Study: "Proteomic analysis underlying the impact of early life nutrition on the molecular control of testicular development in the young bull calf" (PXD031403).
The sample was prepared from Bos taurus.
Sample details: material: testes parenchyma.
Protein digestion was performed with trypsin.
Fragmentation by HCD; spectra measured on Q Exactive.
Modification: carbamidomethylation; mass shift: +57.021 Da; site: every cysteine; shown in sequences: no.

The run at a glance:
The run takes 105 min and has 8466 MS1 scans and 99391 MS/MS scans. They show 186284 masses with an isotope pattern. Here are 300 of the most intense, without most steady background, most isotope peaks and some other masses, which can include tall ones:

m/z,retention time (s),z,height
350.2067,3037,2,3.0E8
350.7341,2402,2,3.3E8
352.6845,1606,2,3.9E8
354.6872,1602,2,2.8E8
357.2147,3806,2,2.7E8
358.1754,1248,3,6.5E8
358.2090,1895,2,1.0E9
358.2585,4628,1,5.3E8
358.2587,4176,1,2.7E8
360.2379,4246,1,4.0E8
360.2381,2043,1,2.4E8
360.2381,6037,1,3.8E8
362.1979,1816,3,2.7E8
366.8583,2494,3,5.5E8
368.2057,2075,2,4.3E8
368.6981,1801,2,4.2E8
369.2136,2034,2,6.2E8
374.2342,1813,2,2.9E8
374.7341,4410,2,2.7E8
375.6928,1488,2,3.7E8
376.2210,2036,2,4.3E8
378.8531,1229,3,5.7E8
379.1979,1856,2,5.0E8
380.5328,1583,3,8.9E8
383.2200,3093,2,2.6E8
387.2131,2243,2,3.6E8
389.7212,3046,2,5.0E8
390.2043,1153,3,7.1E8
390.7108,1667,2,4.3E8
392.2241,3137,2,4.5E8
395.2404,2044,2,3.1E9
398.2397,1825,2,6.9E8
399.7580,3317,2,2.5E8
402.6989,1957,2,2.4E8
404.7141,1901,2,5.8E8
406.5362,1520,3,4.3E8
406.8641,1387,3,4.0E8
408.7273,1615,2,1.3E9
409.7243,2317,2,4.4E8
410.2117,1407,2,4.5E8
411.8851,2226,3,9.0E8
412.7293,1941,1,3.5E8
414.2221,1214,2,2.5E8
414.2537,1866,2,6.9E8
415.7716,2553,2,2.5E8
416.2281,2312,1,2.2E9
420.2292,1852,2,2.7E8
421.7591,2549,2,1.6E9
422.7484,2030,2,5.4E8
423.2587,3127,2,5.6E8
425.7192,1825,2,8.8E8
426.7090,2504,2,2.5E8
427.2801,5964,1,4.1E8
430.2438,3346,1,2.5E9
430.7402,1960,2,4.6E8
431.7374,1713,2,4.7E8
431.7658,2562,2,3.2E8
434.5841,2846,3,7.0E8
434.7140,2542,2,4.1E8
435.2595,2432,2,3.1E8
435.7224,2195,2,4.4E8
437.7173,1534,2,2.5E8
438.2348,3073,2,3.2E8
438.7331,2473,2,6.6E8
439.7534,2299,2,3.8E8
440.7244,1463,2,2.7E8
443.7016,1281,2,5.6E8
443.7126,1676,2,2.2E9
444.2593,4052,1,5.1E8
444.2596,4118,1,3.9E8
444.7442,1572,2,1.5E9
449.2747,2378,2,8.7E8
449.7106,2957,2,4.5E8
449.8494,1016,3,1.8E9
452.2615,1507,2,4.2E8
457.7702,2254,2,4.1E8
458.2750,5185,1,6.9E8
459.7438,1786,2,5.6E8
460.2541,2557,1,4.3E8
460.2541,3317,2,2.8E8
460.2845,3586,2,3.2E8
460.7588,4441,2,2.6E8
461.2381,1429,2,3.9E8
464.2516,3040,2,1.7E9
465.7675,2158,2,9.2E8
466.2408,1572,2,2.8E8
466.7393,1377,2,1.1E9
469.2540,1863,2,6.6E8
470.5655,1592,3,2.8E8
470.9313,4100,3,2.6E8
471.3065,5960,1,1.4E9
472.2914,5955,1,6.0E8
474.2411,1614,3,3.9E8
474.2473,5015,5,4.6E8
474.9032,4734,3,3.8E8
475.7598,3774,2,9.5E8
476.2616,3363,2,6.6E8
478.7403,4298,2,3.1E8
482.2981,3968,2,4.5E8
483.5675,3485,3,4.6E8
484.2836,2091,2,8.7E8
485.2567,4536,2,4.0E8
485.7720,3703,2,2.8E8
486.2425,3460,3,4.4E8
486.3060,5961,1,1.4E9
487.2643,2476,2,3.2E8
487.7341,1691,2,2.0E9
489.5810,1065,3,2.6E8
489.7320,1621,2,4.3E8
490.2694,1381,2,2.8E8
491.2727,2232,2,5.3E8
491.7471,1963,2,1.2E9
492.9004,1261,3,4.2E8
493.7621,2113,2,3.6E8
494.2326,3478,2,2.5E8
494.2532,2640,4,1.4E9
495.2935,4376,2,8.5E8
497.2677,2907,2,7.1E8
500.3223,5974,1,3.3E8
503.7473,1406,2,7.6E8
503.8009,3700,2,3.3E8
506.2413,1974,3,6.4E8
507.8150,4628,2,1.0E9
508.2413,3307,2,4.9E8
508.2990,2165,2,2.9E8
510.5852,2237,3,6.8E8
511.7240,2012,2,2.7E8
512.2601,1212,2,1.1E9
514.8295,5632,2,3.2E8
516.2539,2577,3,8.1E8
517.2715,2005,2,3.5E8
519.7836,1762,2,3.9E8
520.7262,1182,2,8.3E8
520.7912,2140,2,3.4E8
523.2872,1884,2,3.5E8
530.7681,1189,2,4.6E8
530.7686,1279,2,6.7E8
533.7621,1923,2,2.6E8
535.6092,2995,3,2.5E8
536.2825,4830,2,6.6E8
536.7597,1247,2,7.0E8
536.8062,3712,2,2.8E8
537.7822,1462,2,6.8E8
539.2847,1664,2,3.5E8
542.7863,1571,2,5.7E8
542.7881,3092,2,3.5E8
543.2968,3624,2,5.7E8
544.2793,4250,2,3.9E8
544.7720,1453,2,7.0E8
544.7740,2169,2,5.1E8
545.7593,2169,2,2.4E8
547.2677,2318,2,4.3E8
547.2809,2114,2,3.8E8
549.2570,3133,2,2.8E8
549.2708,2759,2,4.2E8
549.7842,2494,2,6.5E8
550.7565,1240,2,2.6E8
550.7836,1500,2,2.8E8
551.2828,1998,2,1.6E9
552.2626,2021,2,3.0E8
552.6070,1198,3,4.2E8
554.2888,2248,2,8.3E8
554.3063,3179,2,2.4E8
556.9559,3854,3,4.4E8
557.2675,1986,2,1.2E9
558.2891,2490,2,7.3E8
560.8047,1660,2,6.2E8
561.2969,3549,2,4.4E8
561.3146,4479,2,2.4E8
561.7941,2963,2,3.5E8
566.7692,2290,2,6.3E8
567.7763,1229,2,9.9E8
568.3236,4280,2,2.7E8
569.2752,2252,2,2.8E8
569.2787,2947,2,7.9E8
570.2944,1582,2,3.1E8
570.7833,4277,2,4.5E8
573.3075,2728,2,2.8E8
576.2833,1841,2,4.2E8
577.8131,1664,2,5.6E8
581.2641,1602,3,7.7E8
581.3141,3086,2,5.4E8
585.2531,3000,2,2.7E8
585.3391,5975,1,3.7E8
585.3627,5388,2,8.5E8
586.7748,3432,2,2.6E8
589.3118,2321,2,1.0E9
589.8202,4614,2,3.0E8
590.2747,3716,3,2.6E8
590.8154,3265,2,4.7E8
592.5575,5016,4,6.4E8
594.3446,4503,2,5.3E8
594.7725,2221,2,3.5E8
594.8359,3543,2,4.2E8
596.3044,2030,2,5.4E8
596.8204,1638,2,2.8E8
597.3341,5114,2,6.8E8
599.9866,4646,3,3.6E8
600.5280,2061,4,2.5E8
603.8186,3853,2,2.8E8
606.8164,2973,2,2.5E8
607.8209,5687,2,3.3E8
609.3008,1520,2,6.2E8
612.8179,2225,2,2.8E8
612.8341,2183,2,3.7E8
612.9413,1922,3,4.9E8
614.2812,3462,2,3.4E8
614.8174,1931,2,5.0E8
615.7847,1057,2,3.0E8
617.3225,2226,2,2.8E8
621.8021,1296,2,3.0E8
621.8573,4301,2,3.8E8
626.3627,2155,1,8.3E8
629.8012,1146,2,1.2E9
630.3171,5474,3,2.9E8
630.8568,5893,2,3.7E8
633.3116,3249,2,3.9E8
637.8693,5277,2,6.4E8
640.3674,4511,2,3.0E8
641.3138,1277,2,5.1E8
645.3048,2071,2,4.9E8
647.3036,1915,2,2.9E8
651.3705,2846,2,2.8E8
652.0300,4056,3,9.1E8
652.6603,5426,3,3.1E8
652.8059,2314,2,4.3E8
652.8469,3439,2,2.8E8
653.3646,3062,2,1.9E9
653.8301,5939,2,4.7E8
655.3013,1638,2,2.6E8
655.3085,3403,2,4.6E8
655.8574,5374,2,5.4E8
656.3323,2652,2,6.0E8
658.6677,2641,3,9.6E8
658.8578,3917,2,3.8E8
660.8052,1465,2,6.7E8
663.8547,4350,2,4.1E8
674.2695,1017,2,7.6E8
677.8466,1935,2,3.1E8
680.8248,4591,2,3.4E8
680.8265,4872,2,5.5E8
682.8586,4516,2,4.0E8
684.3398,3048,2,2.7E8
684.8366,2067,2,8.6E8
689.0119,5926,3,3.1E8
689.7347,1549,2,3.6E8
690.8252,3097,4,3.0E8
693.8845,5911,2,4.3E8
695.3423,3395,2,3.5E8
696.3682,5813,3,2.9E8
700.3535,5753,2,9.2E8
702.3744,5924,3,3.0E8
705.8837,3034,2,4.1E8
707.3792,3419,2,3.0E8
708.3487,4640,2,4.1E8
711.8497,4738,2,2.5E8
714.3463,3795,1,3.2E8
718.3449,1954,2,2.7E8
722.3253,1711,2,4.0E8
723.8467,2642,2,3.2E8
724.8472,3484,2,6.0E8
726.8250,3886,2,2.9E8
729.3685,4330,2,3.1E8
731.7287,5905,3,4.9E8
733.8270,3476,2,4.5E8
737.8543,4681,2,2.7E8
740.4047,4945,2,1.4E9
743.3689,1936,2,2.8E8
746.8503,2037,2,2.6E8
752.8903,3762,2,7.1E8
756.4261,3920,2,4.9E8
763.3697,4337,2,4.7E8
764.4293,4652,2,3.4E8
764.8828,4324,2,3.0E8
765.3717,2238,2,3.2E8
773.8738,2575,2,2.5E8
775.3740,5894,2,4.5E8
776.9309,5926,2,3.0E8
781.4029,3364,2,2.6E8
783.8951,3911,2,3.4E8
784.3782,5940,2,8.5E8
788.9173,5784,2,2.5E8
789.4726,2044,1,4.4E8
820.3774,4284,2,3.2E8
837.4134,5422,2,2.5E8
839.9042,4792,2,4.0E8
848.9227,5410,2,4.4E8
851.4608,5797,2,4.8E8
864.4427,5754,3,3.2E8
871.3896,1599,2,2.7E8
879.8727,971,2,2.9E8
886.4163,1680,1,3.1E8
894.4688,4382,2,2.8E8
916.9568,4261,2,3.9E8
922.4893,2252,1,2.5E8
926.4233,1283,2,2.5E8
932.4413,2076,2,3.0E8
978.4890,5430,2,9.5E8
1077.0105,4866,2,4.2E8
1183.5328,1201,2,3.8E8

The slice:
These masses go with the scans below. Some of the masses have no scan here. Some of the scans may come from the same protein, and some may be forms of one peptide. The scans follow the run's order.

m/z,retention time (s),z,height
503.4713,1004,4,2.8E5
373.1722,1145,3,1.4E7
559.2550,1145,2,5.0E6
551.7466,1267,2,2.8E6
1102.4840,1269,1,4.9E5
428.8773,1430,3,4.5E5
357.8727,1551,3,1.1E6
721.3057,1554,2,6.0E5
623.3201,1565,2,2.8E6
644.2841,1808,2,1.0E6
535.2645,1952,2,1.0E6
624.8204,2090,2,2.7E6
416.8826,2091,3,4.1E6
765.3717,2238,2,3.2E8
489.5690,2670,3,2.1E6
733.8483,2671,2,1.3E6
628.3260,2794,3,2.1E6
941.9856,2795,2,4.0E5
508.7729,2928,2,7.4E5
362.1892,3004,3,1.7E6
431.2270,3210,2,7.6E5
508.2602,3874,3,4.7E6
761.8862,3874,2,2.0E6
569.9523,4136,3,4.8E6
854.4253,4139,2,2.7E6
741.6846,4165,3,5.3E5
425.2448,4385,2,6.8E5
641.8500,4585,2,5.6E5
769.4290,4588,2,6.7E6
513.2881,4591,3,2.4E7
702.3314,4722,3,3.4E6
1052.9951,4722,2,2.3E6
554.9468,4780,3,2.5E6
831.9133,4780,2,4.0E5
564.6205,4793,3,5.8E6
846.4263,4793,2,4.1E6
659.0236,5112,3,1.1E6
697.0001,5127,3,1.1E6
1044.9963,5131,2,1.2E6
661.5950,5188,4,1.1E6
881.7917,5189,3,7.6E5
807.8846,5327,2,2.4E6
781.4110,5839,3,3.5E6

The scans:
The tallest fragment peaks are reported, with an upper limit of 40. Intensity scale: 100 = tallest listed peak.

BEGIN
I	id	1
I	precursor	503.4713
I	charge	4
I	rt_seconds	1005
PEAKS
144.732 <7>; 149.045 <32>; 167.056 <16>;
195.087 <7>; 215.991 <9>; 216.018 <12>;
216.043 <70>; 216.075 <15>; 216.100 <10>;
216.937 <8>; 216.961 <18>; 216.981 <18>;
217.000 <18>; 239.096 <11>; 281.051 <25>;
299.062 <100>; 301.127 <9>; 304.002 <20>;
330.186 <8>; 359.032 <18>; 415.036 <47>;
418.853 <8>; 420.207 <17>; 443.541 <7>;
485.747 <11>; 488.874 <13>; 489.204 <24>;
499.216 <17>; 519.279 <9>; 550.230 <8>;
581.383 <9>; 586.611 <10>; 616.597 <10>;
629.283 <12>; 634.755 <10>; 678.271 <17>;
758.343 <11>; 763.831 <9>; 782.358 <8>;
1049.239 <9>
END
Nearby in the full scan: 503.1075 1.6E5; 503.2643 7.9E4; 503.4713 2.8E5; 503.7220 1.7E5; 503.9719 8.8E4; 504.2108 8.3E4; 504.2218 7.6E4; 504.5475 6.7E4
Identified fragments:
420.21	y4
499.22	prec-NH3 4+
519.28	y5
550.23	b14 3+
629.28	b5
634.76	b10 2+
678.27	b11 2+
758.34	b6
Plausible peptides:
1) DRVEEEHEDESHVGSEK [0.90]
Source protein: Vasculin (GPBP1, Q0P5K1)

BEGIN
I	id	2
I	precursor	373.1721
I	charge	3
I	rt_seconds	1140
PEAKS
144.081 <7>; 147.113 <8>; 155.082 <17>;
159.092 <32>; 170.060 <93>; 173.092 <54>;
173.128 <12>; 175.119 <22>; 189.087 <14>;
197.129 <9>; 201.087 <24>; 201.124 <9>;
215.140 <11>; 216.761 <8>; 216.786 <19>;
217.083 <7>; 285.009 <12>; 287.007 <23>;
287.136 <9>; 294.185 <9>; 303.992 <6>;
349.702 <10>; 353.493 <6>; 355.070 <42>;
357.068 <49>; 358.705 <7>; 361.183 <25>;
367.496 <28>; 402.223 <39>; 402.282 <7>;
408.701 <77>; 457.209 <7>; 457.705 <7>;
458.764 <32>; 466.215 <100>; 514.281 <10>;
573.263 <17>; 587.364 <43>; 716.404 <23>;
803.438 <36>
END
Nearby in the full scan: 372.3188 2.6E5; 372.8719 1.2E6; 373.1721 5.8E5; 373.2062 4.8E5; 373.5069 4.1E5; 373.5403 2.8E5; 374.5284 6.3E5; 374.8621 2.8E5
Identified fragments:
159.09	imm W
175.12	y1
287.14	y5 2+
361.18	y3
367.50	prec-NH3 3+
408.70	y7 2+
457.21	y8-H2O 2+
457.71	y8-NH3 2+
466.22	y8 2+
573.26	y5
Plausible peptides:
1) WDSRPDGER [0.99]
Source protein: Tubulin tyrosine ligase like 12 (TTLL12, Q08E58)

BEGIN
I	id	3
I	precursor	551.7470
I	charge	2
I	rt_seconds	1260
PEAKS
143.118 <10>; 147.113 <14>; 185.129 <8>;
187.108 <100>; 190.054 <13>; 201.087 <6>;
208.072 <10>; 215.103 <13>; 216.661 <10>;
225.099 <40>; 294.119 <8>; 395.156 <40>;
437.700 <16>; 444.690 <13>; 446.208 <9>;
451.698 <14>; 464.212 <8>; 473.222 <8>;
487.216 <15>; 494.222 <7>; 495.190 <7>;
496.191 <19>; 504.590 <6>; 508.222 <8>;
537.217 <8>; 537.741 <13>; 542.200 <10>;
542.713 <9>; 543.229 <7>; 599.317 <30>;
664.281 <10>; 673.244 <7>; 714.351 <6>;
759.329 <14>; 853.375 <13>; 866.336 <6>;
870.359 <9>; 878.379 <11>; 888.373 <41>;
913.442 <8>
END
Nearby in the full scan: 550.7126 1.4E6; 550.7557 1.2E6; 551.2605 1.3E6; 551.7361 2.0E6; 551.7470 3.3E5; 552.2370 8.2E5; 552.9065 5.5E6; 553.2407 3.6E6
Identified fragments:
190.05	b1
543.23	prec-NH3 2+
599.32	y5
714.35	y6
913.44	y8
Plausible peptides:
1) [Acetyl]-M[Oxidation]QADPTPER [0.90]
Source protein: Tubulin tyrosine ligase like 12 (TTLL12, Q08E58)

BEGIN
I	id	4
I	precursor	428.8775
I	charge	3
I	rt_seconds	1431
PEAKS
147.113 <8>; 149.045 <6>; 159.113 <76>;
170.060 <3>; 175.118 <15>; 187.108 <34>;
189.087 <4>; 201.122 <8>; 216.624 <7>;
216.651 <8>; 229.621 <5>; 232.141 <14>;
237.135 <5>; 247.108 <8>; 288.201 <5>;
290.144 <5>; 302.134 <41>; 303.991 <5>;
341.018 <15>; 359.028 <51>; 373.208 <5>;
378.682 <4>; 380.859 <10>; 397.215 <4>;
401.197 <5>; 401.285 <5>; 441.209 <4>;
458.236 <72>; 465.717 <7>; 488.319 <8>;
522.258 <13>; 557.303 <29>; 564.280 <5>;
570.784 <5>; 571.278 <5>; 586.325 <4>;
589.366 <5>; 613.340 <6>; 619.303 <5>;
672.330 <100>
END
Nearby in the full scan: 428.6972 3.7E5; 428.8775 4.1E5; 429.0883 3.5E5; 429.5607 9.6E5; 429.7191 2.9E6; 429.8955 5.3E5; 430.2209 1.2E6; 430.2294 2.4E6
Identified fragments:
175.12	y1
290.14	y2
380.86	y9 3+
401.20	y6 2+
465.72	y7 2+
522.26	y8 2+
570.78	y9 2+
Plausible peptides:
1) SGPLEEPERDR [0.99]
Source protein: Coiled-coil domain containing 9 (CCDC9, F6QX85)
Probably mixed in: SVDVPEGR, 2+, precursor 429.72. Ions: b2 187.11, y2 232.14, b3 302.13, y4 458.24, y5 557.30, y6 672.33

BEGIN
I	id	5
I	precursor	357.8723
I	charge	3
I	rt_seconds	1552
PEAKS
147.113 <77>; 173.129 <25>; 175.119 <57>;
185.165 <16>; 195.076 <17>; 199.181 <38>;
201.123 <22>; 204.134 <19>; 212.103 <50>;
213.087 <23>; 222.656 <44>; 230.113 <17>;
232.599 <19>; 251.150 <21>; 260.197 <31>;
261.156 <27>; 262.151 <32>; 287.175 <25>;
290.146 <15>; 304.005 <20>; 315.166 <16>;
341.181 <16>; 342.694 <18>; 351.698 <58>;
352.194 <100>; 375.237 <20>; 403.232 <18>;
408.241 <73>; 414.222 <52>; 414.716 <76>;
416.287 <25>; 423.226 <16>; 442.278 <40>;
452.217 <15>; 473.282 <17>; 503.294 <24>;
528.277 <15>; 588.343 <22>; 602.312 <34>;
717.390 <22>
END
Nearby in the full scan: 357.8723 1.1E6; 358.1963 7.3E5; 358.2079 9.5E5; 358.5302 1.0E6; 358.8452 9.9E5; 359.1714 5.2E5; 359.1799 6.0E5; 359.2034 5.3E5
Identified fragments:
147.11	y1
260.20	y2
262.15	b5-H2O 2+
341.18	internal-KPD
352.19	prec-NH3 3+
416.29	y4
423.23	b4-NH3
Plausible peptides:
1) VKPDTN[Deamidated]GVIK [0.35]
2) none of these [0.65]
Source protein: ATP-dependent RNA helicase DDX19A (DDX19A, Q3ZBV2), if the peptide is right

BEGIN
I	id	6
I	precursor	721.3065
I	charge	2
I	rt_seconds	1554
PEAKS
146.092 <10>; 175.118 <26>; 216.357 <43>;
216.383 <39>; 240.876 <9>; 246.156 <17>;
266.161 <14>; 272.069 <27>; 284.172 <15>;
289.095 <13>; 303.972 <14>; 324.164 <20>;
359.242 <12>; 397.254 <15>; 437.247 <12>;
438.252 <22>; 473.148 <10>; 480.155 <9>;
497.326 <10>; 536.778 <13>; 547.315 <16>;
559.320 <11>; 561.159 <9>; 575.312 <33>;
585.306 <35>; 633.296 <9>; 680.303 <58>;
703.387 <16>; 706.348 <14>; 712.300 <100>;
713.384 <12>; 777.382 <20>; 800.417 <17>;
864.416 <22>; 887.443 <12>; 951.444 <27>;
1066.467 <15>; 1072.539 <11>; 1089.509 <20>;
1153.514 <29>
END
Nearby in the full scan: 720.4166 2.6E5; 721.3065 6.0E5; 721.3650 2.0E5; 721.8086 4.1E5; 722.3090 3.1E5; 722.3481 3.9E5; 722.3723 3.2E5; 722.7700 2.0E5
Identified fragments:
175.12	y1
246.16	y2
272.07	b2-NH3
289.10	b2
359.24	y3
473.15	b4-H2O
559.32	y5
561.16	b5-NH3
706.35	y6
712.30	prec-H2O 2+
777.38	y7
800.42	y8-CH4SO
864.42	y8
951.44	y9
1066.47	y10
1089.51	y11-CH4SO
1153.51	y11
Plausible peptides:
1) QCSDSSAM[Oxidation]EALAR [0.99]
Source protein: Stalled ribosome sensor GCN1 (GCN1, A0A3Q1N191)

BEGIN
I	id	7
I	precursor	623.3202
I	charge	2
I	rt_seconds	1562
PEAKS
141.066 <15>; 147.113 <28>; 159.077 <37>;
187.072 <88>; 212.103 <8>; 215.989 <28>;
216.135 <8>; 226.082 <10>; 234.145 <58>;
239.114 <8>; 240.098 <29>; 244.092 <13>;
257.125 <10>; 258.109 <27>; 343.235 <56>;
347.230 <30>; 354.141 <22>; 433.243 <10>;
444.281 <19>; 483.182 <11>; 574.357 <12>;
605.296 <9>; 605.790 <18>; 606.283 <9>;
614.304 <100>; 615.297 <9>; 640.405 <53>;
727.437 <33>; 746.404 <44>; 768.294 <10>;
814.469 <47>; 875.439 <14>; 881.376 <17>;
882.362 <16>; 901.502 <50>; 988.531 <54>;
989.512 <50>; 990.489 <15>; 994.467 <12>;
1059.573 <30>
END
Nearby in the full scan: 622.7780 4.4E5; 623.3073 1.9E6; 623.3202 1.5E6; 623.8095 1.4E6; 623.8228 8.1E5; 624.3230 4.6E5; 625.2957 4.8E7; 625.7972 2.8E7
Identified fragments:
147.11	y1
159.08	a2
187.07	b2
240.10	b3-H2O
258.11	b3
343.24	y3
444.28	y4
640.41	y6
727.44	y7
814.47	y8
901.50	y9
988.53	y10
1059.57	y11
Plausible peptides:
1) GEASSSSPVTPVK [0.99]
Source protein: Golgin A3 (GOLGA3, A0AAA9SFD3)

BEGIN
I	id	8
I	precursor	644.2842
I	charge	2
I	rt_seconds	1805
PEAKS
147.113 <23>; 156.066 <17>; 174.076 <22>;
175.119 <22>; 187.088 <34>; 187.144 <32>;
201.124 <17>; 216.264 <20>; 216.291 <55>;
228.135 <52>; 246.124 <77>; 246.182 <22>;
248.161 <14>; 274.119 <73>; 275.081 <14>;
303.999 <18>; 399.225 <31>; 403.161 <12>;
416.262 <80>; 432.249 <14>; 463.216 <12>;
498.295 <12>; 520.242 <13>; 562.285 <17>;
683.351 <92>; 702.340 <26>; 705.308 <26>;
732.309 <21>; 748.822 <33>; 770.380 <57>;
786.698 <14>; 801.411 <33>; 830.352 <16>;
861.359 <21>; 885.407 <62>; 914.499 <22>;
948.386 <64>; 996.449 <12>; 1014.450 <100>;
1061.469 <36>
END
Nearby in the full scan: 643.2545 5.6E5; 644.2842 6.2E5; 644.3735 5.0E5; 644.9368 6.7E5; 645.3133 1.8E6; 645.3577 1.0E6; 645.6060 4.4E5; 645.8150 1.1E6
Identified fragments:
175.12	y1
246.12	a2
274.12	b2
403.16	b3
683.35	y6
770.38	y7
885.41	y8
996.45	y9-H2O
1014.45	y9
Plausible peptides:
1) SWEDSPGEQPR [0.99]
Source protein: Coiled-coil domain containing 9 (CCDC9, F6QX85)
Probably mixed in: INISEGNCPER, 2+, precursor 644.80. Ions: b2 228.14, y6 732.31, y7 861.36, y8 948.39, y9 1061.47

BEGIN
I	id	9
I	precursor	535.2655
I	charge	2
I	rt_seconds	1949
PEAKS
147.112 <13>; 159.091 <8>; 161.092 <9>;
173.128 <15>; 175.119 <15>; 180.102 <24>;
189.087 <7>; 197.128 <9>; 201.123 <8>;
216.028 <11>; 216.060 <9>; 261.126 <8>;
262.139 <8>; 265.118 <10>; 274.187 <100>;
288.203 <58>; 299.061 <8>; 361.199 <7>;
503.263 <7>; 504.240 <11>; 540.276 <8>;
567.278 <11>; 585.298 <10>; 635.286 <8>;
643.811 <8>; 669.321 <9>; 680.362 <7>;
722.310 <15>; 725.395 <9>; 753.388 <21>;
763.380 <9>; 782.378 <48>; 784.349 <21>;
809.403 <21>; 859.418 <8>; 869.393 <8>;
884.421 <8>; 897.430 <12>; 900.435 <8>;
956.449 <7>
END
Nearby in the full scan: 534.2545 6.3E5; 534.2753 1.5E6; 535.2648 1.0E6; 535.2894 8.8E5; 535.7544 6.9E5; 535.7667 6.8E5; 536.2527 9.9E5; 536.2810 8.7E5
Identified fragments:
147.11	y1
197.13	b2-CH4SO
261.13	b2
503.26	prec-CH4SO 2+
567.28	y4
680.36	y5
809.40	y6
859.42	b7-CH4SO
956.45	y7
Plausible peptides:
1) LM[Oxidation]EIYQEK [0.90]
Source protein: Stalled ribosome sensor GCN1 (GCN1, A0A3Q1N191)

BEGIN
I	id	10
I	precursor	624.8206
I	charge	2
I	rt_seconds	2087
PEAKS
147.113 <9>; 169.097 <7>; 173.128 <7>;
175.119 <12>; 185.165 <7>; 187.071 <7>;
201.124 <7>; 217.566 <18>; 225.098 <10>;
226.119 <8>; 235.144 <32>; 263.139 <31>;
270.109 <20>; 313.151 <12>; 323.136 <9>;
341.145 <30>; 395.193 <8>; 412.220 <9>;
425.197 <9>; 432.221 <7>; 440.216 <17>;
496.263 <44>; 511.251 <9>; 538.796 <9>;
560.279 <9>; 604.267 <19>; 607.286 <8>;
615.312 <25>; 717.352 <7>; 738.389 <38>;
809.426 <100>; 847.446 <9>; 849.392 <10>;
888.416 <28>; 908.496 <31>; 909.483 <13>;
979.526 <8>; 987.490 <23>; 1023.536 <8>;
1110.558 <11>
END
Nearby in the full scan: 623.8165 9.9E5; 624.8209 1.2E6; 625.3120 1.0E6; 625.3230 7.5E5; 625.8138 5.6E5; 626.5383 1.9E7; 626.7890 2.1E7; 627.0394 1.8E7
Identified fragments:
169.10	internal-PA
175.12	y1
225.10	internal-SH
226.12	internal-GPA
270.11	b3
313.15	a4
323.14	b4-H2O
341.15	b4
412.22	a5
440.22	b5
496.26	y4
511.25	b6
538.80	y10 2+
738.39	y6
809.43	y7
908.50	y8
979.53	y9
Plausible peptides:
1) DGPAVALEPSHR [0.99]
Source protein: Coiled-coil domain containing 9 (CCDC9, F6QX85)

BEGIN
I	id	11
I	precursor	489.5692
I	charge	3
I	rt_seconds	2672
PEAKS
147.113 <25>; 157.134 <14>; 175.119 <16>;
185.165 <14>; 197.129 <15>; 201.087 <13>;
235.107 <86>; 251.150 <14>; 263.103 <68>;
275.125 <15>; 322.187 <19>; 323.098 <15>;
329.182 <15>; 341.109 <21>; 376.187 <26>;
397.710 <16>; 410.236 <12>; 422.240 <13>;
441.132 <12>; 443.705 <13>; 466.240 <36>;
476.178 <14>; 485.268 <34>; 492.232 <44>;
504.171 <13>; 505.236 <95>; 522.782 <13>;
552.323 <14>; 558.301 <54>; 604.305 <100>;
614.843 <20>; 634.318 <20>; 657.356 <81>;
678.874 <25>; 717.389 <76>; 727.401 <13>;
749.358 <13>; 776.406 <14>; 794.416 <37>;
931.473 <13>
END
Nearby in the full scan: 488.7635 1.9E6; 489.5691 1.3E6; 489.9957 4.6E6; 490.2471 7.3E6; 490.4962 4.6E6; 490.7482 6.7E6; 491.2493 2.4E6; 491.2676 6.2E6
Identified fragments:
147.11	y1
422.24	y4
443.71	y8 2+
492.23	y9 2+
634.32	y6
Plausible peptides:
1) EGSPIPHDPDFGAK [0.90]
Source protein: Forkhead box protein K1 (FOXK1, F1MP14)

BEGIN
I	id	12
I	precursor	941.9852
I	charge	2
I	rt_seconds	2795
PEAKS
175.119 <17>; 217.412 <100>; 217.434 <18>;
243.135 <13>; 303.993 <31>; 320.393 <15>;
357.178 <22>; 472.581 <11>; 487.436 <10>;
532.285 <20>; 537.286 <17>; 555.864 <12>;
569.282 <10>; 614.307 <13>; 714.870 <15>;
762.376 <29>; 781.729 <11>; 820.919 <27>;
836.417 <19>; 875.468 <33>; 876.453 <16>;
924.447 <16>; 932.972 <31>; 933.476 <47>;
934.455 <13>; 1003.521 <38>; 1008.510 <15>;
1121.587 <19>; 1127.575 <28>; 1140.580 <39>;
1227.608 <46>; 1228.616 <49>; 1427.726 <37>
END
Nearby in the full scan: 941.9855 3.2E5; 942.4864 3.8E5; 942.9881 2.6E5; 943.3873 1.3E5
Identified fragments:
175.12	y1
243.14	b2
357.18	b3
532.29	y4
614.31	y10 2+
762.38	y6
820.92	y14 2+
875.47	y7
932.97	prec-H2O 2+
933.48	prec-NH3 2+
1003.52	y8
1008.51	b9
1121.59	b10
1140.58	y9
1227.61	y10
1228.62	y10 isotope
1427.73	y12
Plausible peptides:
1) LENVSLSHQLTETQQR [0.99]
Source protein: Golgin A3 (GOLGA3, A0AAA9SFD3)

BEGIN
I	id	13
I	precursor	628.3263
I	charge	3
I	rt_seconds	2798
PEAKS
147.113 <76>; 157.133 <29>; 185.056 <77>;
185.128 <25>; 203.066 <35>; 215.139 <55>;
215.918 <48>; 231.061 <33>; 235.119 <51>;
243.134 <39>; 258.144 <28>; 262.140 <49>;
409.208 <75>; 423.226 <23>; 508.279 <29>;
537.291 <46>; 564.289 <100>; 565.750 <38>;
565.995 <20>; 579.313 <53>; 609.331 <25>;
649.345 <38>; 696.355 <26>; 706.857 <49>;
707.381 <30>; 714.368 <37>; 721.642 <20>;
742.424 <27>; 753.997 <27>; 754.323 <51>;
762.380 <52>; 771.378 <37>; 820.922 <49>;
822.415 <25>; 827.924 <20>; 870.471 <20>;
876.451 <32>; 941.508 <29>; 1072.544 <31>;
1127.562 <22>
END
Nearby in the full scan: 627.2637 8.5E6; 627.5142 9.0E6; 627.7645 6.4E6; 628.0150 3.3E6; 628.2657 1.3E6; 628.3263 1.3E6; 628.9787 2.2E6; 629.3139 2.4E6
Same neutral mass as scan 12, at another charge and at about the same time. The peaks in common include scan 12's b2, y6 and y14 2+.
Identified fragments:
215.14	a2
243.13	b2
714.37	y12 2+
762.38	y6
820.92	y14 2+
876.45	y15-H2O 2+
Plausible peptides:
1) LENVSLSHQLTETQQR [0.60]
2) none of these [0.40]
Source protein: Golgin A3 (GOLGA3, A0AAA9SFD3), if the peptide is right

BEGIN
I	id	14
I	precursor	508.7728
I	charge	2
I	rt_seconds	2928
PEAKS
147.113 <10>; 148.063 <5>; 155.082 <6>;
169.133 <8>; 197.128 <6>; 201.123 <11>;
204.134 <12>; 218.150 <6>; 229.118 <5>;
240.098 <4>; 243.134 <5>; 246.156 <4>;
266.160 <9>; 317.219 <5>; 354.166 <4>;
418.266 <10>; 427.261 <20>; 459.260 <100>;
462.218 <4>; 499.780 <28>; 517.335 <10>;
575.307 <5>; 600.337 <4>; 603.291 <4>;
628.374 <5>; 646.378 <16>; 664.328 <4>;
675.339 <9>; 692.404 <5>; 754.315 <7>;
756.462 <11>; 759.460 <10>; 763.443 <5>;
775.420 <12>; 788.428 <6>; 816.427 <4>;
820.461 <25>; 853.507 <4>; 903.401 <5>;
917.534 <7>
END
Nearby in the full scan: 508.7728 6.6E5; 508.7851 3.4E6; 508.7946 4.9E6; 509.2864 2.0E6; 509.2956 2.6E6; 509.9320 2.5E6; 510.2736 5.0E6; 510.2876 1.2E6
Identified fragments: no assignments
Plausible peptides: no peptide assigned

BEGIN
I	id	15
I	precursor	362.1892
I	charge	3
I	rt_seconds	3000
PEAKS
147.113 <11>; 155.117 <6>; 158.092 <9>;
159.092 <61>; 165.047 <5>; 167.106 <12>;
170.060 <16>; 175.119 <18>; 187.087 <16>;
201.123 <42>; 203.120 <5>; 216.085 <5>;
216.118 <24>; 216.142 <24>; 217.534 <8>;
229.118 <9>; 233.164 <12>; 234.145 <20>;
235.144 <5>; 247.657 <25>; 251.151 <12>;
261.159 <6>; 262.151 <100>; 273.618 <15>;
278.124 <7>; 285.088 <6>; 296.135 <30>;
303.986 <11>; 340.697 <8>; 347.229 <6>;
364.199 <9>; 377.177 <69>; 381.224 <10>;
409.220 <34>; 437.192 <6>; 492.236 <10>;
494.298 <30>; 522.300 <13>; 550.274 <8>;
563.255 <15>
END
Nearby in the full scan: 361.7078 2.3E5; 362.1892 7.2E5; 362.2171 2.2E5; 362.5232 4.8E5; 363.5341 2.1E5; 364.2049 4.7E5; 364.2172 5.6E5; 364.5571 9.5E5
Identified fragments:
158.09	y1-NH3
159.09	imm W
175.12	y1
251.15	internal-HL
262.15	y2
273.62	y4-NH3 2+
278.12	b3-H2O
296.14	b3
377.18	y3
381.22	a4
409.22	b4
522.30	b5
563.26	y4
Plausible peptides:
1) GTHLLWDSR [0.99]
Source protein: 1,4-alpha-glucan-branching enzyme (GBE1, A0A3Q1MPG8)

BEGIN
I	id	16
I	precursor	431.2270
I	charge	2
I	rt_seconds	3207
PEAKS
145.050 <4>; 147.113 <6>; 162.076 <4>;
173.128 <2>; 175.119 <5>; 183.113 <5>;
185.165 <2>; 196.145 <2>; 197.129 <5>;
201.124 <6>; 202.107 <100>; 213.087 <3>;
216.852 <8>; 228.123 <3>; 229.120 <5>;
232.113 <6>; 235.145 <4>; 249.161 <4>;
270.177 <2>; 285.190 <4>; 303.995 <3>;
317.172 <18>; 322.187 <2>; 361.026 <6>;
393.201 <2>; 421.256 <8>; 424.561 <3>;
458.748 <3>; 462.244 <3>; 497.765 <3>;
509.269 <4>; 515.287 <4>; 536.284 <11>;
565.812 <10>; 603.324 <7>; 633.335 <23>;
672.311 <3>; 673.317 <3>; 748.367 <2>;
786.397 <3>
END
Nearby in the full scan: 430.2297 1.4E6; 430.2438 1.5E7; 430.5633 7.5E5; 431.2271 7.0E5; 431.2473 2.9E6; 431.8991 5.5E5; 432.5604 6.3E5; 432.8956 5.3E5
Identified fragments:
175.12	y1
201.12	a2
229.12	b2
317.17	y5 2+
322.19	y2
421.26	y3
536.28	y4
633.34	y5
748.37	y6
Plausible peptides:
1) IDPDVFR [0.99]
Source protein: DDB1- and CUL4-associated factor 12 beta-propeller domain-containing protein (LOC112445142, A0AAA9SPQ5)

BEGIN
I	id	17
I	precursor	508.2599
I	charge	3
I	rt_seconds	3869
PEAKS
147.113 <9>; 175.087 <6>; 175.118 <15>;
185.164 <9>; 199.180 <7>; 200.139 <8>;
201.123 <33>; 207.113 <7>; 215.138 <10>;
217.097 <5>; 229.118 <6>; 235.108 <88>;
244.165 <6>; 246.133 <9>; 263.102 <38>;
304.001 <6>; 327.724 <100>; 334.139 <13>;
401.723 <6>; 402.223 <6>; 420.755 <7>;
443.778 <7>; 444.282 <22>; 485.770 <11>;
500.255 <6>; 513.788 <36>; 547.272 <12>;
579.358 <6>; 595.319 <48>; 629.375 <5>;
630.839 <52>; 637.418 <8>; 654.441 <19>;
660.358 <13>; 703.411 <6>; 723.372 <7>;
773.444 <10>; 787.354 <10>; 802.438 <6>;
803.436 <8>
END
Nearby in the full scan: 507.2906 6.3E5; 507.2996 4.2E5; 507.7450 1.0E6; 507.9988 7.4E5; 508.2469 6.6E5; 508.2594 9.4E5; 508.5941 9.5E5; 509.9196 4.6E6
Identified fragments:
175.12	y1
235.11	a2
263.10	b2
327.72	y5 2+
334.14	b3
420.76	y7 2+
513.79	y9 2+
595.32	y10 2+
630.84	y11 2+
637.42	y5-NH3
654.44	y5
Plausible peptides:
1) DFAYGEADPLIRR [0.99]
Source protein: Tubulin tyrosine ligase like 12 (TTLL12, Q08E58)

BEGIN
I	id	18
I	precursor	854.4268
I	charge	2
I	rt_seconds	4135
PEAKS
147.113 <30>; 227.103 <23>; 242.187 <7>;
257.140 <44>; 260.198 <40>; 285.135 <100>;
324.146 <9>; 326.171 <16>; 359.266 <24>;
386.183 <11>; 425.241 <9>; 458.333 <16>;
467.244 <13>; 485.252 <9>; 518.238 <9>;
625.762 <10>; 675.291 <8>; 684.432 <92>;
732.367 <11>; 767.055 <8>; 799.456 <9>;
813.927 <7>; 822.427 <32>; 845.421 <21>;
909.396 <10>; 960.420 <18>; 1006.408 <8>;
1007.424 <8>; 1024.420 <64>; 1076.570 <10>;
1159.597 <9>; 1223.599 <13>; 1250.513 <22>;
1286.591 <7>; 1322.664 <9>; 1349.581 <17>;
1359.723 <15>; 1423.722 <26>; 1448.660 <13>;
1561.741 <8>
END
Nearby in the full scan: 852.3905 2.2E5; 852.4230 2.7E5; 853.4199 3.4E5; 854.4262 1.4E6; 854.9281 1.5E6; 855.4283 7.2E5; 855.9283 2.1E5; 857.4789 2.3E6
Identified fragments:
147.11	y1
227.10	internal-PE
242.19	y2-H2O
257.14	a2
260.20	y2
285.14	b2
326.17	internal-PEV
359.27	y3
386.18	b3
425.24	internal-PEVV
458.33	y4
467.24	b4-H2O
485.25	b4
625.76	b10 2+
675.29	b11 2+
684.43	y6
799.46	y7
822.43	prec-CH4SO 2+
845.42	prec-H2O 2+
909.40	b7
960.42	b8-CH4SO
1006.41	b8-H2O
1024.42	b8
1076.57	y9
1159.60	y10-CH4SO
1223.60	y10
1250.51	b10
1322.66	y11
1349.58	b11
1359.72	y12-CH4SO
1423.72	y12
1448.66	b12
1561.74	b13
Plausible peptides:
1) HFTVM[Oxidation]NYDPEVVLK [0.99]
Source protein: Tubulin tyrosine ligase like 12 (TTLL12, Q08E58)

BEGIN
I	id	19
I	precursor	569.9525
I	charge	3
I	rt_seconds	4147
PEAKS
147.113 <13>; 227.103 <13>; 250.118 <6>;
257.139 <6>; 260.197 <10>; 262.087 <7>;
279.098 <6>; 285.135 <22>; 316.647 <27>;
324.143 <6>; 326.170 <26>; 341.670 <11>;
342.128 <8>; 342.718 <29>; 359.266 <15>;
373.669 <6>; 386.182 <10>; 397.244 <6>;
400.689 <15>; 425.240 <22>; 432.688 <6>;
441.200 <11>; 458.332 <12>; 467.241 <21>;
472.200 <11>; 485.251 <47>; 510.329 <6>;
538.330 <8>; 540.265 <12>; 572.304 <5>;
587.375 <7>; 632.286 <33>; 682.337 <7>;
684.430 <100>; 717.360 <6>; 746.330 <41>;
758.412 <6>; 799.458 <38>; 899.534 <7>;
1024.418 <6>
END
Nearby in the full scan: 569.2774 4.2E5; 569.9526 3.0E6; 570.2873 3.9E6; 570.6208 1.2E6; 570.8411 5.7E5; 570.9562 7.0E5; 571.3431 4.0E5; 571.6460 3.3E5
The same neutral mass as scan 18, in a different charge state and at about the same time. The peaks in common include scan 18's b4, b8, y1, y2, y3, y4, y6 and y7.
Identified fragments:
147.11	y1
227.10	internal-PE
257.14	a2
260.20	y2
262.09	internal-M[Oxidation]N
279.10	internal-YD
285.14	b2
316.65	b5 2+
326.17	internal-PEV
342.13	internal-DPE
342.72	y6 2+
359.27	y3
373.67	b6 2+
386.18	b3
425.24	internal-PEVV
441.20	internal-DPEV
458.33	y4
467.24	b4-H2O
485.25	b4
587.38	y5
632.29	b5
684.43	y6
746.33	b6
799.46	y7
1024.42	b8
Plausible peptides:
1) HFTVM[Oxidation]NYDPEVVLK [0.99]
Source protein: Tubulin tyrosine ligase like 12 (TTLL12, Q08E58)

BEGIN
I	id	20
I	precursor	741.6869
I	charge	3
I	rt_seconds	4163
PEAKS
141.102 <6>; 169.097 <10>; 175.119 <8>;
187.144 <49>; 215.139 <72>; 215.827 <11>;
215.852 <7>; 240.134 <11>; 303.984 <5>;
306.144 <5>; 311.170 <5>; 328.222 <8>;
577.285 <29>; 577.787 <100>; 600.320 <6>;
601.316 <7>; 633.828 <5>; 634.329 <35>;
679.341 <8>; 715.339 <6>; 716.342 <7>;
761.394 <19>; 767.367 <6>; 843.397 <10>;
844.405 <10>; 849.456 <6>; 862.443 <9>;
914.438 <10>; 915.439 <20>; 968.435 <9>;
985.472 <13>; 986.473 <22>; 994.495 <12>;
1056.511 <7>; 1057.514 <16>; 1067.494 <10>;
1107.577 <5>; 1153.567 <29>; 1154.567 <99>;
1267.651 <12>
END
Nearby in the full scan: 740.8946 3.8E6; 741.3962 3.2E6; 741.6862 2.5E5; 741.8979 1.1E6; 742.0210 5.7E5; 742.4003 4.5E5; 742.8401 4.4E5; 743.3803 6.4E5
Identified fragments:
175.12	y1
761.39	y6
862.44	y7
968.44	b9
1067.49	b10
Plausible peptides:
1) VISEHGESEVFM[Oxidation]TPQDFVR [0.90]
Source protein: Calcium uptake protein 1, mitochondrial (MICU1, Q0IIL1)
Probably mixed in: TILPAAAQDVYYR, 2+, precursor 740.89. Ions: b2 215.14, b3 328.22, y5 715.34, y6 843.40, y7 914.44, y8 985.47, y9 1056.51, y10 1153.57

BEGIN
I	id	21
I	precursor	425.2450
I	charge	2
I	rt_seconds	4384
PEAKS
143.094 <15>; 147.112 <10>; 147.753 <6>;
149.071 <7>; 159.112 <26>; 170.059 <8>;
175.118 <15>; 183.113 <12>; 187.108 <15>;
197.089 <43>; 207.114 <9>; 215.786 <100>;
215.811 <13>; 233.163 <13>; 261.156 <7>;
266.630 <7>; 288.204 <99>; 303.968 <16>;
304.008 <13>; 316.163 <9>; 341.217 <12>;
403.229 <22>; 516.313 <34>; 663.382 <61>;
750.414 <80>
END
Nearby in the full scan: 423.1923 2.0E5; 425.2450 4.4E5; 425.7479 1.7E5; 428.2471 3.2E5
Identified fragments:
159.11	a2
175.12	y1
187.11	b2
288.20	y2
316.16	b3-H2O
403.23	y3
516.31	y4
663.38	y5
750.41	y6
Plausible peptides:
1) VSFLDLR [0.90]
2) VSFLDIR [0.05]
These differ only by I and L, which have the same mass.
Source protein: DDB1- and CUL4-associated factor 12 beta-propeller domain-containing protein (LOC112445142, A0AAA9SPQ5)

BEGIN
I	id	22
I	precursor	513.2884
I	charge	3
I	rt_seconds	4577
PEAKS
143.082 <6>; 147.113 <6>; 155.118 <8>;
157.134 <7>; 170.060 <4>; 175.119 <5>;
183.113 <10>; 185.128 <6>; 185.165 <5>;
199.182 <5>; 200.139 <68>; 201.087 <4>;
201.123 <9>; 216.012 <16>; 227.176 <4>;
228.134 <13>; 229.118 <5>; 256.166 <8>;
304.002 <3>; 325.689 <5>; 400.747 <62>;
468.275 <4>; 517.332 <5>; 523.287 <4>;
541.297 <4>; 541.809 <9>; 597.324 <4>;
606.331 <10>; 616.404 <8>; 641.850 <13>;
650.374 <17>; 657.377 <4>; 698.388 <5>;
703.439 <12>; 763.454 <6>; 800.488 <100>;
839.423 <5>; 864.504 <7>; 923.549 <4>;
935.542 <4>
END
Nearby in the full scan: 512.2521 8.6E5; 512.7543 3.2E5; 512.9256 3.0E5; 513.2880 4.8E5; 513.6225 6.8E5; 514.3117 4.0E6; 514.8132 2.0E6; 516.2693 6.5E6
Identified fragments:
143.08	b2
175.12	y1
256.17	b3
325.69	y6 2+
468.28	y9 2+
541.81	y10 2+
597.32	y11-H2O 2+
606.33	y11 2+
641.85	y12 2+
650.37	y6
698.39	y13 2+
763.45	y7
864.50	y8
935.54	y9
Plausible peptides:
1) AALAEFATLHGPALR [0.99]
Source protein: Tubulin tyrosine ligase like 12 (TTLL12, Q08E58)

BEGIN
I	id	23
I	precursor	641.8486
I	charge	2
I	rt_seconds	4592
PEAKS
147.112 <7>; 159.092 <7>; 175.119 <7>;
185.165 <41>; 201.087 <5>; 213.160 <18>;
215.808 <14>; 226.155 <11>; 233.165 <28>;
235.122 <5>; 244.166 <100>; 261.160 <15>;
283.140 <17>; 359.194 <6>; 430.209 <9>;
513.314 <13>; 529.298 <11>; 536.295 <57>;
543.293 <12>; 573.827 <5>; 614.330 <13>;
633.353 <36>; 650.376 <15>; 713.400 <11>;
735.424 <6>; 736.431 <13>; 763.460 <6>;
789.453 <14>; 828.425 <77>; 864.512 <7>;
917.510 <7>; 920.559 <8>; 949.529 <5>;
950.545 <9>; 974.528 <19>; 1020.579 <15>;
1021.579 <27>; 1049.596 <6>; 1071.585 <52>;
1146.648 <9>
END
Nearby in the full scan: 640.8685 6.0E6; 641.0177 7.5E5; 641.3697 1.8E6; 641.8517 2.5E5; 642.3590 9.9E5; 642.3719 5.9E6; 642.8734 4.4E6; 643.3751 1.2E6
Relative to scan 22, the neutral mass is about 255.16 Da lighter. Shared peaks include that scan's y1, y6, y7 and y8.
Identified fragments:
175.12	y1
201.09	b2
513.31	y5
633.35	y6-NH3
650.38	y6
763.46	y7
864.51	y8
Plausible peptides:
1) AEFATLHGPALR [0.90]
Source protein: Tubulin tyrosine ligase like 12 (TTLL12, Q08E58)

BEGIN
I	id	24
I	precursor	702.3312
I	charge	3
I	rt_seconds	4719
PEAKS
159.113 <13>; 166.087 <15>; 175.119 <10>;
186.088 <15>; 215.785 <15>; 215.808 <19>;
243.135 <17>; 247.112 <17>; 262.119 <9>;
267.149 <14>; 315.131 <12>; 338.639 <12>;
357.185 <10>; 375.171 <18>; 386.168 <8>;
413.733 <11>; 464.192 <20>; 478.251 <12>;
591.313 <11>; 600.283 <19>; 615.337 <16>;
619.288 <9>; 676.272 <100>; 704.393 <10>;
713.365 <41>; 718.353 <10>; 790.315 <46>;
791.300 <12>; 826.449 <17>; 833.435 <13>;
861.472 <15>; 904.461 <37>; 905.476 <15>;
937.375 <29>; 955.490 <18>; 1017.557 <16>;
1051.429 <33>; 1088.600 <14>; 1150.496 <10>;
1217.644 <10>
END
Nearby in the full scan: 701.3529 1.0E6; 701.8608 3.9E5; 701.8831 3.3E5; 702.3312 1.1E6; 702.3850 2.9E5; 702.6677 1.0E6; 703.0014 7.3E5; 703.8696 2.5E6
Identified fragments:
175.12	y1
243.14	internal-LE
247.11	b2
262.12	internal-NF
338.64	y5 2+
375.17	b3
464.19	y3
600.28	b5
676.27	y5
713.37	b6
790.32	y6
826.45	b7
937.38	y7
955.49	b8
1051.43	y8
1150.50	y9
Plausible peptides:
1) VM[Oxidation]QPQILEVNFNPDCER [0.99]
Source protein: Tubulin tyrosine ligase like 12 (TTLL12, Q08E58)

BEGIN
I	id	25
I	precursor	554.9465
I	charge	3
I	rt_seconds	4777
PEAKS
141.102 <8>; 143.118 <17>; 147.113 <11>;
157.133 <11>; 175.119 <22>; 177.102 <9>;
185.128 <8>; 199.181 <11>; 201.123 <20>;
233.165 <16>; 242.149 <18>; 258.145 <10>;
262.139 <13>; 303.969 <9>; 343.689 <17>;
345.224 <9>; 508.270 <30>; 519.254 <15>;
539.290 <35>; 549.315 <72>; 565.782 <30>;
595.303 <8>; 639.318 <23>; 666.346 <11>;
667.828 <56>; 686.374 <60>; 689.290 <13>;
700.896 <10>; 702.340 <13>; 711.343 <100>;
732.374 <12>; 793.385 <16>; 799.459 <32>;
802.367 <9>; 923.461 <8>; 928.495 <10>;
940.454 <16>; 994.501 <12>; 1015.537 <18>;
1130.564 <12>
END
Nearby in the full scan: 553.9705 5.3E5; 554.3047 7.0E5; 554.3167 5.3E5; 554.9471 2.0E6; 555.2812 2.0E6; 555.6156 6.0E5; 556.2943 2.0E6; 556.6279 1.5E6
Identified fragments:
175.12	y1
201.12	internal-LS
242.15	b3
258.15	internal-GLS
343.69	y6 2+
345.22	y3
508.27	y9 2+
549.32	y5
565.78	y10 2+
639.32	y11 2+
667.83	y12 2+
686.37	y6
702.34	y13-H2O 2+
711.34	y13 2+
799.46	y7
928.50	y8
1015.54	y9
1130.56	y10
Plausible peptides:
1) AGLSGFDSELHGFAVR [0.99]
Source protein: DDB1- and CUL4-associated factor 12 beta-propeller domain-containing protein (LOC112445142, A0AAA9SPQ5)

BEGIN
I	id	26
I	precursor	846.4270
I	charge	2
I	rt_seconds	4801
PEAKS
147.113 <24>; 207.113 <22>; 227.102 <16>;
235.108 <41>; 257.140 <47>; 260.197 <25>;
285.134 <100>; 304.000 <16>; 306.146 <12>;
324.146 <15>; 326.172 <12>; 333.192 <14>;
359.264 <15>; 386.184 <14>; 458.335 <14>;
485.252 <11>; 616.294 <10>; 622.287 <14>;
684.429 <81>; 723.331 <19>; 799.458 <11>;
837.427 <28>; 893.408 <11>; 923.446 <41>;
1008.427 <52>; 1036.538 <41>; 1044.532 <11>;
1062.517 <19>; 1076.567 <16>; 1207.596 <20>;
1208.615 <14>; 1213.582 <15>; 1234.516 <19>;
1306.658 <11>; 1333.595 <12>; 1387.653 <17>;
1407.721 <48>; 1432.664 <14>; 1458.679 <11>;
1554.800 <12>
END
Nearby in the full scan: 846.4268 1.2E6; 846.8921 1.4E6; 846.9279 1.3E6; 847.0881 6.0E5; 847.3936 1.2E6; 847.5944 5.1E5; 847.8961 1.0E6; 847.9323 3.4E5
Compared with scan 19, the neutral mass is about 16.00 Da lighter. Recurring here: that scan's b3, b4, y1, y2, y3, y4, y6 and y7. Moved by the same mass: scan 19's b5 to 616.29, b8 to 1008.43.
Identified fragments:
147.11	y1
227.10	internal-PE
257.14	a2
260.20	y2
285.13	b2
326.17	internal-PEV
359.26	y3
386.18	b3
458.34	y4
485.25	b4
616.29	b5
684.43	y6
799.46	y7
837.43	prec-H2O 2+
893.41	b7
1008.43	b8
1076.57	y9
1207.60	y10
1234.52	b10
1306.66	y11
1333.60	b11
1407.72	y12
1432.66	b12
1554.80	y13
Plausible peptides:
1) HFTVMNYDPEVVLK [0.99]
Source protein: Tubulin tyrosine ligase like 12 (TTLL12, Q08E58)

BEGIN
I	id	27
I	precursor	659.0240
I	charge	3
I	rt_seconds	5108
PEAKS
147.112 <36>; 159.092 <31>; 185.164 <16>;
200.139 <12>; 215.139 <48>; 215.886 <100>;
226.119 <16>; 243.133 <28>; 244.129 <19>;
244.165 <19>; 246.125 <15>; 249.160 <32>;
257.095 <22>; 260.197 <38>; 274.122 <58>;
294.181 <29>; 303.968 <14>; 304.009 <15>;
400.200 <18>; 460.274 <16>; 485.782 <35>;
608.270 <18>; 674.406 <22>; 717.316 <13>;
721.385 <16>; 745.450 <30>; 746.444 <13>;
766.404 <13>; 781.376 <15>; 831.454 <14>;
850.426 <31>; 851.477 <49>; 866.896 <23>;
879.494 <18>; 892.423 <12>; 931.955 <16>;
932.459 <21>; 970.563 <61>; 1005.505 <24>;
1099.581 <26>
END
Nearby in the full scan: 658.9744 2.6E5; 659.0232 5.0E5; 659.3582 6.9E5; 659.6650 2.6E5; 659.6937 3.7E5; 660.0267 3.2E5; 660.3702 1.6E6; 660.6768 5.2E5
Identified fragments:
147.11	y1
215.14	internal-TI
226.12	internal-PQ
243.13	internal-EI
244.13	internal-DK
246.13	a2
260.20	y2
274.12	b2
460.27	y4
485.78	y9 2+
674.41	y6
721.39	y13 2+
745.45	y7
851.48	y15 2+
970.56	y9
1005.51	b8
1099.58	y10
Plausible peptides:
1) LCFLDKVEPQATIAEIK [0.99]
Source protein: Very-long-chain enoyl-CoA reductase (TECR, Q3ZCD7)

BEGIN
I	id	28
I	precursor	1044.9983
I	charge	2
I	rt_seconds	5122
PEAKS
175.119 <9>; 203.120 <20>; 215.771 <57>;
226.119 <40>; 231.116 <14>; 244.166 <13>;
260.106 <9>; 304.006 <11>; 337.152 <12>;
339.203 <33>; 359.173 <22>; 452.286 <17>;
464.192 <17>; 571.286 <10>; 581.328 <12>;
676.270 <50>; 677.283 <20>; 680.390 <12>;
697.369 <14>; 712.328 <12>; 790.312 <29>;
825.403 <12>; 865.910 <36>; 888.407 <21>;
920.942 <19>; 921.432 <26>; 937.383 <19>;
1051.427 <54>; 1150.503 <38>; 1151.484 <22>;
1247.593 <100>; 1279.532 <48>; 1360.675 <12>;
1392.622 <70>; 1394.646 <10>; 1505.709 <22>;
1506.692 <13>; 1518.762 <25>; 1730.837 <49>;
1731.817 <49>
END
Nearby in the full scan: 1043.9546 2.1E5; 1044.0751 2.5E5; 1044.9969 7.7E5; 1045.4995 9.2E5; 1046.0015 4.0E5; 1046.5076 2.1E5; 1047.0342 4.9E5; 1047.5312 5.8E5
Compared with scan 24, this peptide measures about 15.99 Da lighter. Shared peaks include scan 24's y1, y3, y5, y6, y7, y8 and y9. Shifted by that mass: scan 24's b2 to 231.12, b3 to 359.17, b6 to 697.37.
Identified fragments:
175.12	y1
203.12	a2
226.12	internal-QP
231.12	b2
260.11	internal-MQ
339.20	internal-PQI
359.17	b3
452.29	internal-PQIL
464.19	y3
581.33	internal-PQILE
676.27	y5
697.37	b6
790.31	y6
865.91	y14 2+
920.94	y15-H2O 2+
921.43	y15-NH3 2+
937.38	y7
1051.43	y8
1150.50	y9
1279.53	y10
1392.62	y11
1505.71	y12
1730.84	y14
Plausible peptides:
1) VMQPQILEVNFNPDCER [0.99]
Source protein: Tubulin tyrosine ligase like 12 (TTLL12, Q08E58)

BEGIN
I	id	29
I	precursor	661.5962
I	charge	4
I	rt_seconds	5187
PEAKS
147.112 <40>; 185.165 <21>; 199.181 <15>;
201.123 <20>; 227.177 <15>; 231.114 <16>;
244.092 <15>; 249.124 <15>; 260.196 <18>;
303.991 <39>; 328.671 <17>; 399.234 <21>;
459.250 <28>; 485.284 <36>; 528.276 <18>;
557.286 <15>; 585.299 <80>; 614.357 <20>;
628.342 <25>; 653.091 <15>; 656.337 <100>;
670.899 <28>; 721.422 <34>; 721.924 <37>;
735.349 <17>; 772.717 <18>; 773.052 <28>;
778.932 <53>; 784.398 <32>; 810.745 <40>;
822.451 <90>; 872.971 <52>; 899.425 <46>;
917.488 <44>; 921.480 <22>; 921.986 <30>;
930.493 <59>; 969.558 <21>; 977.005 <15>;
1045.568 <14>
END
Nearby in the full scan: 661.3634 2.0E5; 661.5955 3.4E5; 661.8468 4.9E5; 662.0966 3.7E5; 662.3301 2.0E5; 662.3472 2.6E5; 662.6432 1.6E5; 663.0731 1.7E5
Identified fragments:
147.11	y1
244.09	internal-QD
260.20	y2
328.67	b6 2+
399.23	b3
528.28	b4
585.30	b5
614.36	y10 2+
628.34	a6
656.34	b6
670.90	y11 2+
721.42	y12 2+
721.92	y12 2+ isotope
778.93	y13 2+
784.40	b7
822.45	y14 2+
872.97	y15 2+
899.43	b8
921.48	y16-H2O 2+
921.99	y16-NH3 2+
930.49	y16 2+
Plausible peptides:
1) RLEEGAQDTSDTLEQLRQELAIK [0.99]
Source protein: Golgin A3 (GOLGA3, A0AAA9SFD3)

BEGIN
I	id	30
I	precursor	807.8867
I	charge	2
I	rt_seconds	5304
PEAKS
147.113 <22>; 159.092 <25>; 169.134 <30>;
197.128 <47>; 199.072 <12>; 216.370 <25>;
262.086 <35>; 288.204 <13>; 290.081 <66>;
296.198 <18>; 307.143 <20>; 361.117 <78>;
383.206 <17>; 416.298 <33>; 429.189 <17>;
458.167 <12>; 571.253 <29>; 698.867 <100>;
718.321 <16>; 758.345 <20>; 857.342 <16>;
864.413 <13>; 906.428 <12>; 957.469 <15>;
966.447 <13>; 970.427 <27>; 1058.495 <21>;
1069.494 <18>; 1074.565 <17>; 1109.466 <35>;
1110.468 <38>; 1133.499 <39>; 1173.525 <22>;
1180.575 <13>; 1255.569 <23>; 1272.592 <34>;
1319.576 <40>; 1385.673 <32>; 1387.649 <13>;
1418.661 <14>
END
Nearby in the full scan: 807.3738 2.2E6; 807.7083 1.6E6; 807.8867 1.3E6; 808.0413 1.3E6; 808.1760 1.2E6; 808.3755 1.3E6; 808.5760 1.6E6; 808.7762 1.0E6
Identified fragments:
159.09	imm W
169.13	a2
197.13	b2
296.20	b3
383.21	internal-PVW
758.35	y12 2+
857.34	y7
906.43	y8-CH4SO
970.43	y8
1069.49	y9-CH4SO
1133.50	y9
1255.57	y10-CH4SO
1319.58	y10
1418.66	y11
Plausible peptides:
1) VPVWYIM[Oxidation]DEFGSR [0.99]
Source protein: Tubulin tyrosine ligase like 12 (TTLL12, Q08E58)

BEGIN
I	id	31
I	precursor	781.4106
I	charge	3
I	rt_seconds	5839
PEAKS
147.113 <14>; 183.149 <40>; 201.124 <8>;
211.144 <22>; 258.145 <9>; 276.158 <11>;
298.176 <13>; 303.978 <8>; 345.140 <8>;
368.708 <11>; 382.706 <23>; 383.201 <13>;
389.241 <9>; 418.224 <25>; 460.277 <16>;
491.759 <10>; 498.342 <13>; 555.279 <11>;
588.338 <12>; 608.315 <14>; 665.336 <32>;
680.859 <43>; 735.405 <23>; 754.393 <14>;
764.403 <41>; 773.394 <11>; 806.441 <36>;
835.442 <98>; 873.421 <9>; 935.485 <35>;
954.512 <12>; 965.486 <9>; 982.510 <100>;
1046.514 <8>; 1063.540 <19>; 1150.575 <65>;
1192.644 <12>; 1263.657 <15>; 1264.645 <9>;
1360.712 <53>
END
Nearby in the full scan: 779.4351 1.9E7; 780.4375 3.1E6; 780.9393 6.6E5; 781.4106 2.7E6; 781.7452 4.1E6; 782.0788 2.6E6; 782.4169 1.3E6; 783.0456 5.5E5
Identified fragments:
147.11	y1
183.15	internal-PI-CO
201.12	internal-IS
211.14	internal-PI
258.15	y2-H2O
276.16	y2
298.18	internal-PIS
345.14	internal-SQE
382.71	b7 2+
389.24	y3
418.22	b8 2+
460.28	y4
491.76	b9 2+
555.28	internal-PISQE
588.34	y5
608.32	b5
665.34	b6
680.86	y12 2+
735.41	y6
754.39	y13 2+
764.40	b7
806.44	y7
835.44	b8
935.49	y8
954.51	a9
965.49	b9-NH3
982.51	b9
1046.51	y9-NH3
1063.54	y9
1150.58	y10
1192.64	b11
1263.66	y11
1360.71	y12
Plausible peptides:
1) HQTLQGVAFPISQEAFQALEK [0.99]
Source protein: Twinfilin-1 (TWF1, Q56JV6)

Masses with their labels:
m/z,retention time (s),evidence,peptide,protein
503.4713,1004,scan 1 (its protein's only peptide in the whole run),DRVEEEHEDESHVGSEK,GPBP1 (rests on one peptide)
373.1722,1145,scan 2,WDSRPDGER,TTLL12
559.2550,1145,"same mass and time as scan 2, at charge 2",WDSRPDGER,TTLL12
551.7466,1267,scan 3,[Acetyl]-M[Oxidation]QADPTPER,TTLL12
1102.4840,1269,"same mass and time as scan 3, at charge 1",[Acetyl]-M[Oxidation]QADPTPER,TTLL12
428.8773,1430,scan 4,SGPLEEPERDR,CCDC9
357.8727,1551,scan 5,VKPDTN[Deamidated]GVIK (only a guess),"DDX19A, if the peptide is right"
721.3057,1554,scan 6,QCSDSSAM[Oxidation]EALAR,GCN1
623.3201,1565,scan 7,GEASSSSPVTPVK,GOLGA3
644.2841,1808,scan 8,SWEDSPGEQPR,CCDC9
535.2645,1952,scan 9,LM[Oxidation]EIYQEK,GCN1
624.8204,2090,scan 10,DGPAVALEPSHR,CCDC9
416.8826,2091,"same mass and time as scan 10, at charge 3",DGPAVALEPSHR,CCDC9
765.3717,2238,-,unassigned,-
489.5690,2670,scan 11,EGSPIPHDPDFGAK,FOXK1
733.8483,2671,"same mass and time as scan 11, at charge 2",EGSPIPHDPDFGAK,FOXK1
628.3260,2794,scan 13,LENVSLSHQLTETQQR (uncertain),"GOLGA3, if the peptide is right"
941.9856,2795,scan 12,LENVSLSHQLTETQQR,GOLGA3
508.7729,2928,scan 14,unassigned,-
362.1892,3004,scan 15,GTHLLWDSR,GBE1
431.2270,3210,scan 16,IDPDVFR,DDB1- and CUL4-associated factor 12 beta-propeller domain-containing protein (A0AAA9SPQ5)
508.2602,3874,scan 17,DFAYGEADPLIRR,TTLL12
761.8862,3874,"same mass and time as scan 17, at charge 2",DFAYGEADPLIRR,TTLL12
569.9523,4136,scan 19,HFTVM[Oxidation]NYDPEVVLK,TTLL12
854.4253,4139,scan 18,HFTVM[Oxidation]NYDPEVVLK,TTLL12
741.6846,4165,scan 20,VISEHGESEVFM[Oxidation]TPQDFVR,MICU1
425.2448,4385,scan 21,VSFLDLR,DDB1- and CUL4-associated factor 12 beta-propeller domain-containing protein (A0AAA9SPQ5)
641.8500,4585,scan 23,AEFATLHGPALR,TTLL12
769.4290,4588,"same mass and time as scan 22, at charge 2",AALAEFATLHGPALR,TTLL12
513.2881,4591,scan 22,AALAEFATLHGPALR,TTLL12
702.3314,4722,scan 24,VM[Oxidation]QPQILEVNFNPDCER,TTLL12
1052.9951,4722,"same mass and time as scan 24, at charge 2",VM[Oxidation]QPQILEVNFNPDCER,TTLL12
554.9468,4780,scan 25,AGLSGFDSELHGFAVR,DDB1- and CUL4-associated factor 12 beta-propeller domain-containing protein (A0AAA9SPQ5)
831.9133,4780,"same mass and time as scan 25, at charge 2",AGLSGFDSELHGFAVR,DDB1- and CUL4-associated factor 12 beta-propeller domain-containing protein (A0AAA9SPQ5)
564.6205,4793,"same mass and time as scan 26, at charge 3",HFTVMNYDPEVVLK,TTLL12
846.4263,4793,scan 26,HFTVMNYDPEVVLK,TTLL12
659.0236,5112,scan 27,LCFLDKVEPQATIAEIK,TECR
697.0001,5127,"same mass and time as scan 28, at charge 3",VMQPQILEVNFNPDCER,TTLL12
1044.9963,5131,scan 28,VMQPQILEVNFNPDCER,TTLL12
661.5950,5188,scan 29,RLEEGAQDTSDTLEQLRQELAIK,GOLGA3
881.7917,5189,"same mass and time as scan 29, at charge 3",RLEEGAQDTSDTLEQLRQELAIK,GOLGA3
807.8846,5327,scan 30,VPVWYIM[Oxidation]DEFGSR,TTLL12
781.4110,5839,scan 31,HQTLQGVAFPISQEAFQALEK,TWF1

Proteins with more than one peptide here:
- Scans 2, 3, 17, 18, 19, 22, 23, 24, 26, 28 and 30: 8 peptides of Tubulin tyrosine ligase like 12 (TTLL12, Q08E58). These scans cover residues 1-9, 36-50, 199-211, 252-264, 522-535 and 600-625 of its 655 residues.
- Scans 4, 8 and 10: 3 peptides of Coiled-coil domain containing 9 (CCDC9, F6QX85). These scans cover residues 109-119, 199-209 and 301-312 of its 583 residues.
- Scans 6 and 9: 2 peptides of Stalled ribosome sensor GCN1 (GCN1, A0A3Q1N191). These scans cover residues 342-354 and 1215-1222 of its 2685 residues.
- Scans 7, 12 and 29: 3 peptides of Golgin A3 (GOLGA3, A0AAA9SFD3). These scans cover residues 604-619, 787-809 and 1376-1388 of its 1496 residues. Scan 13 may belong here too.
- Scans 16, 21 and 25: 3 peptides of DDB1- and CUL4-associated factor 12 beta-propeller domain-containing protein (LOC112445142, A0AAA9SPQ5). These scans cover residues 108-123, 263-269 and 370-376 of its 504 residues.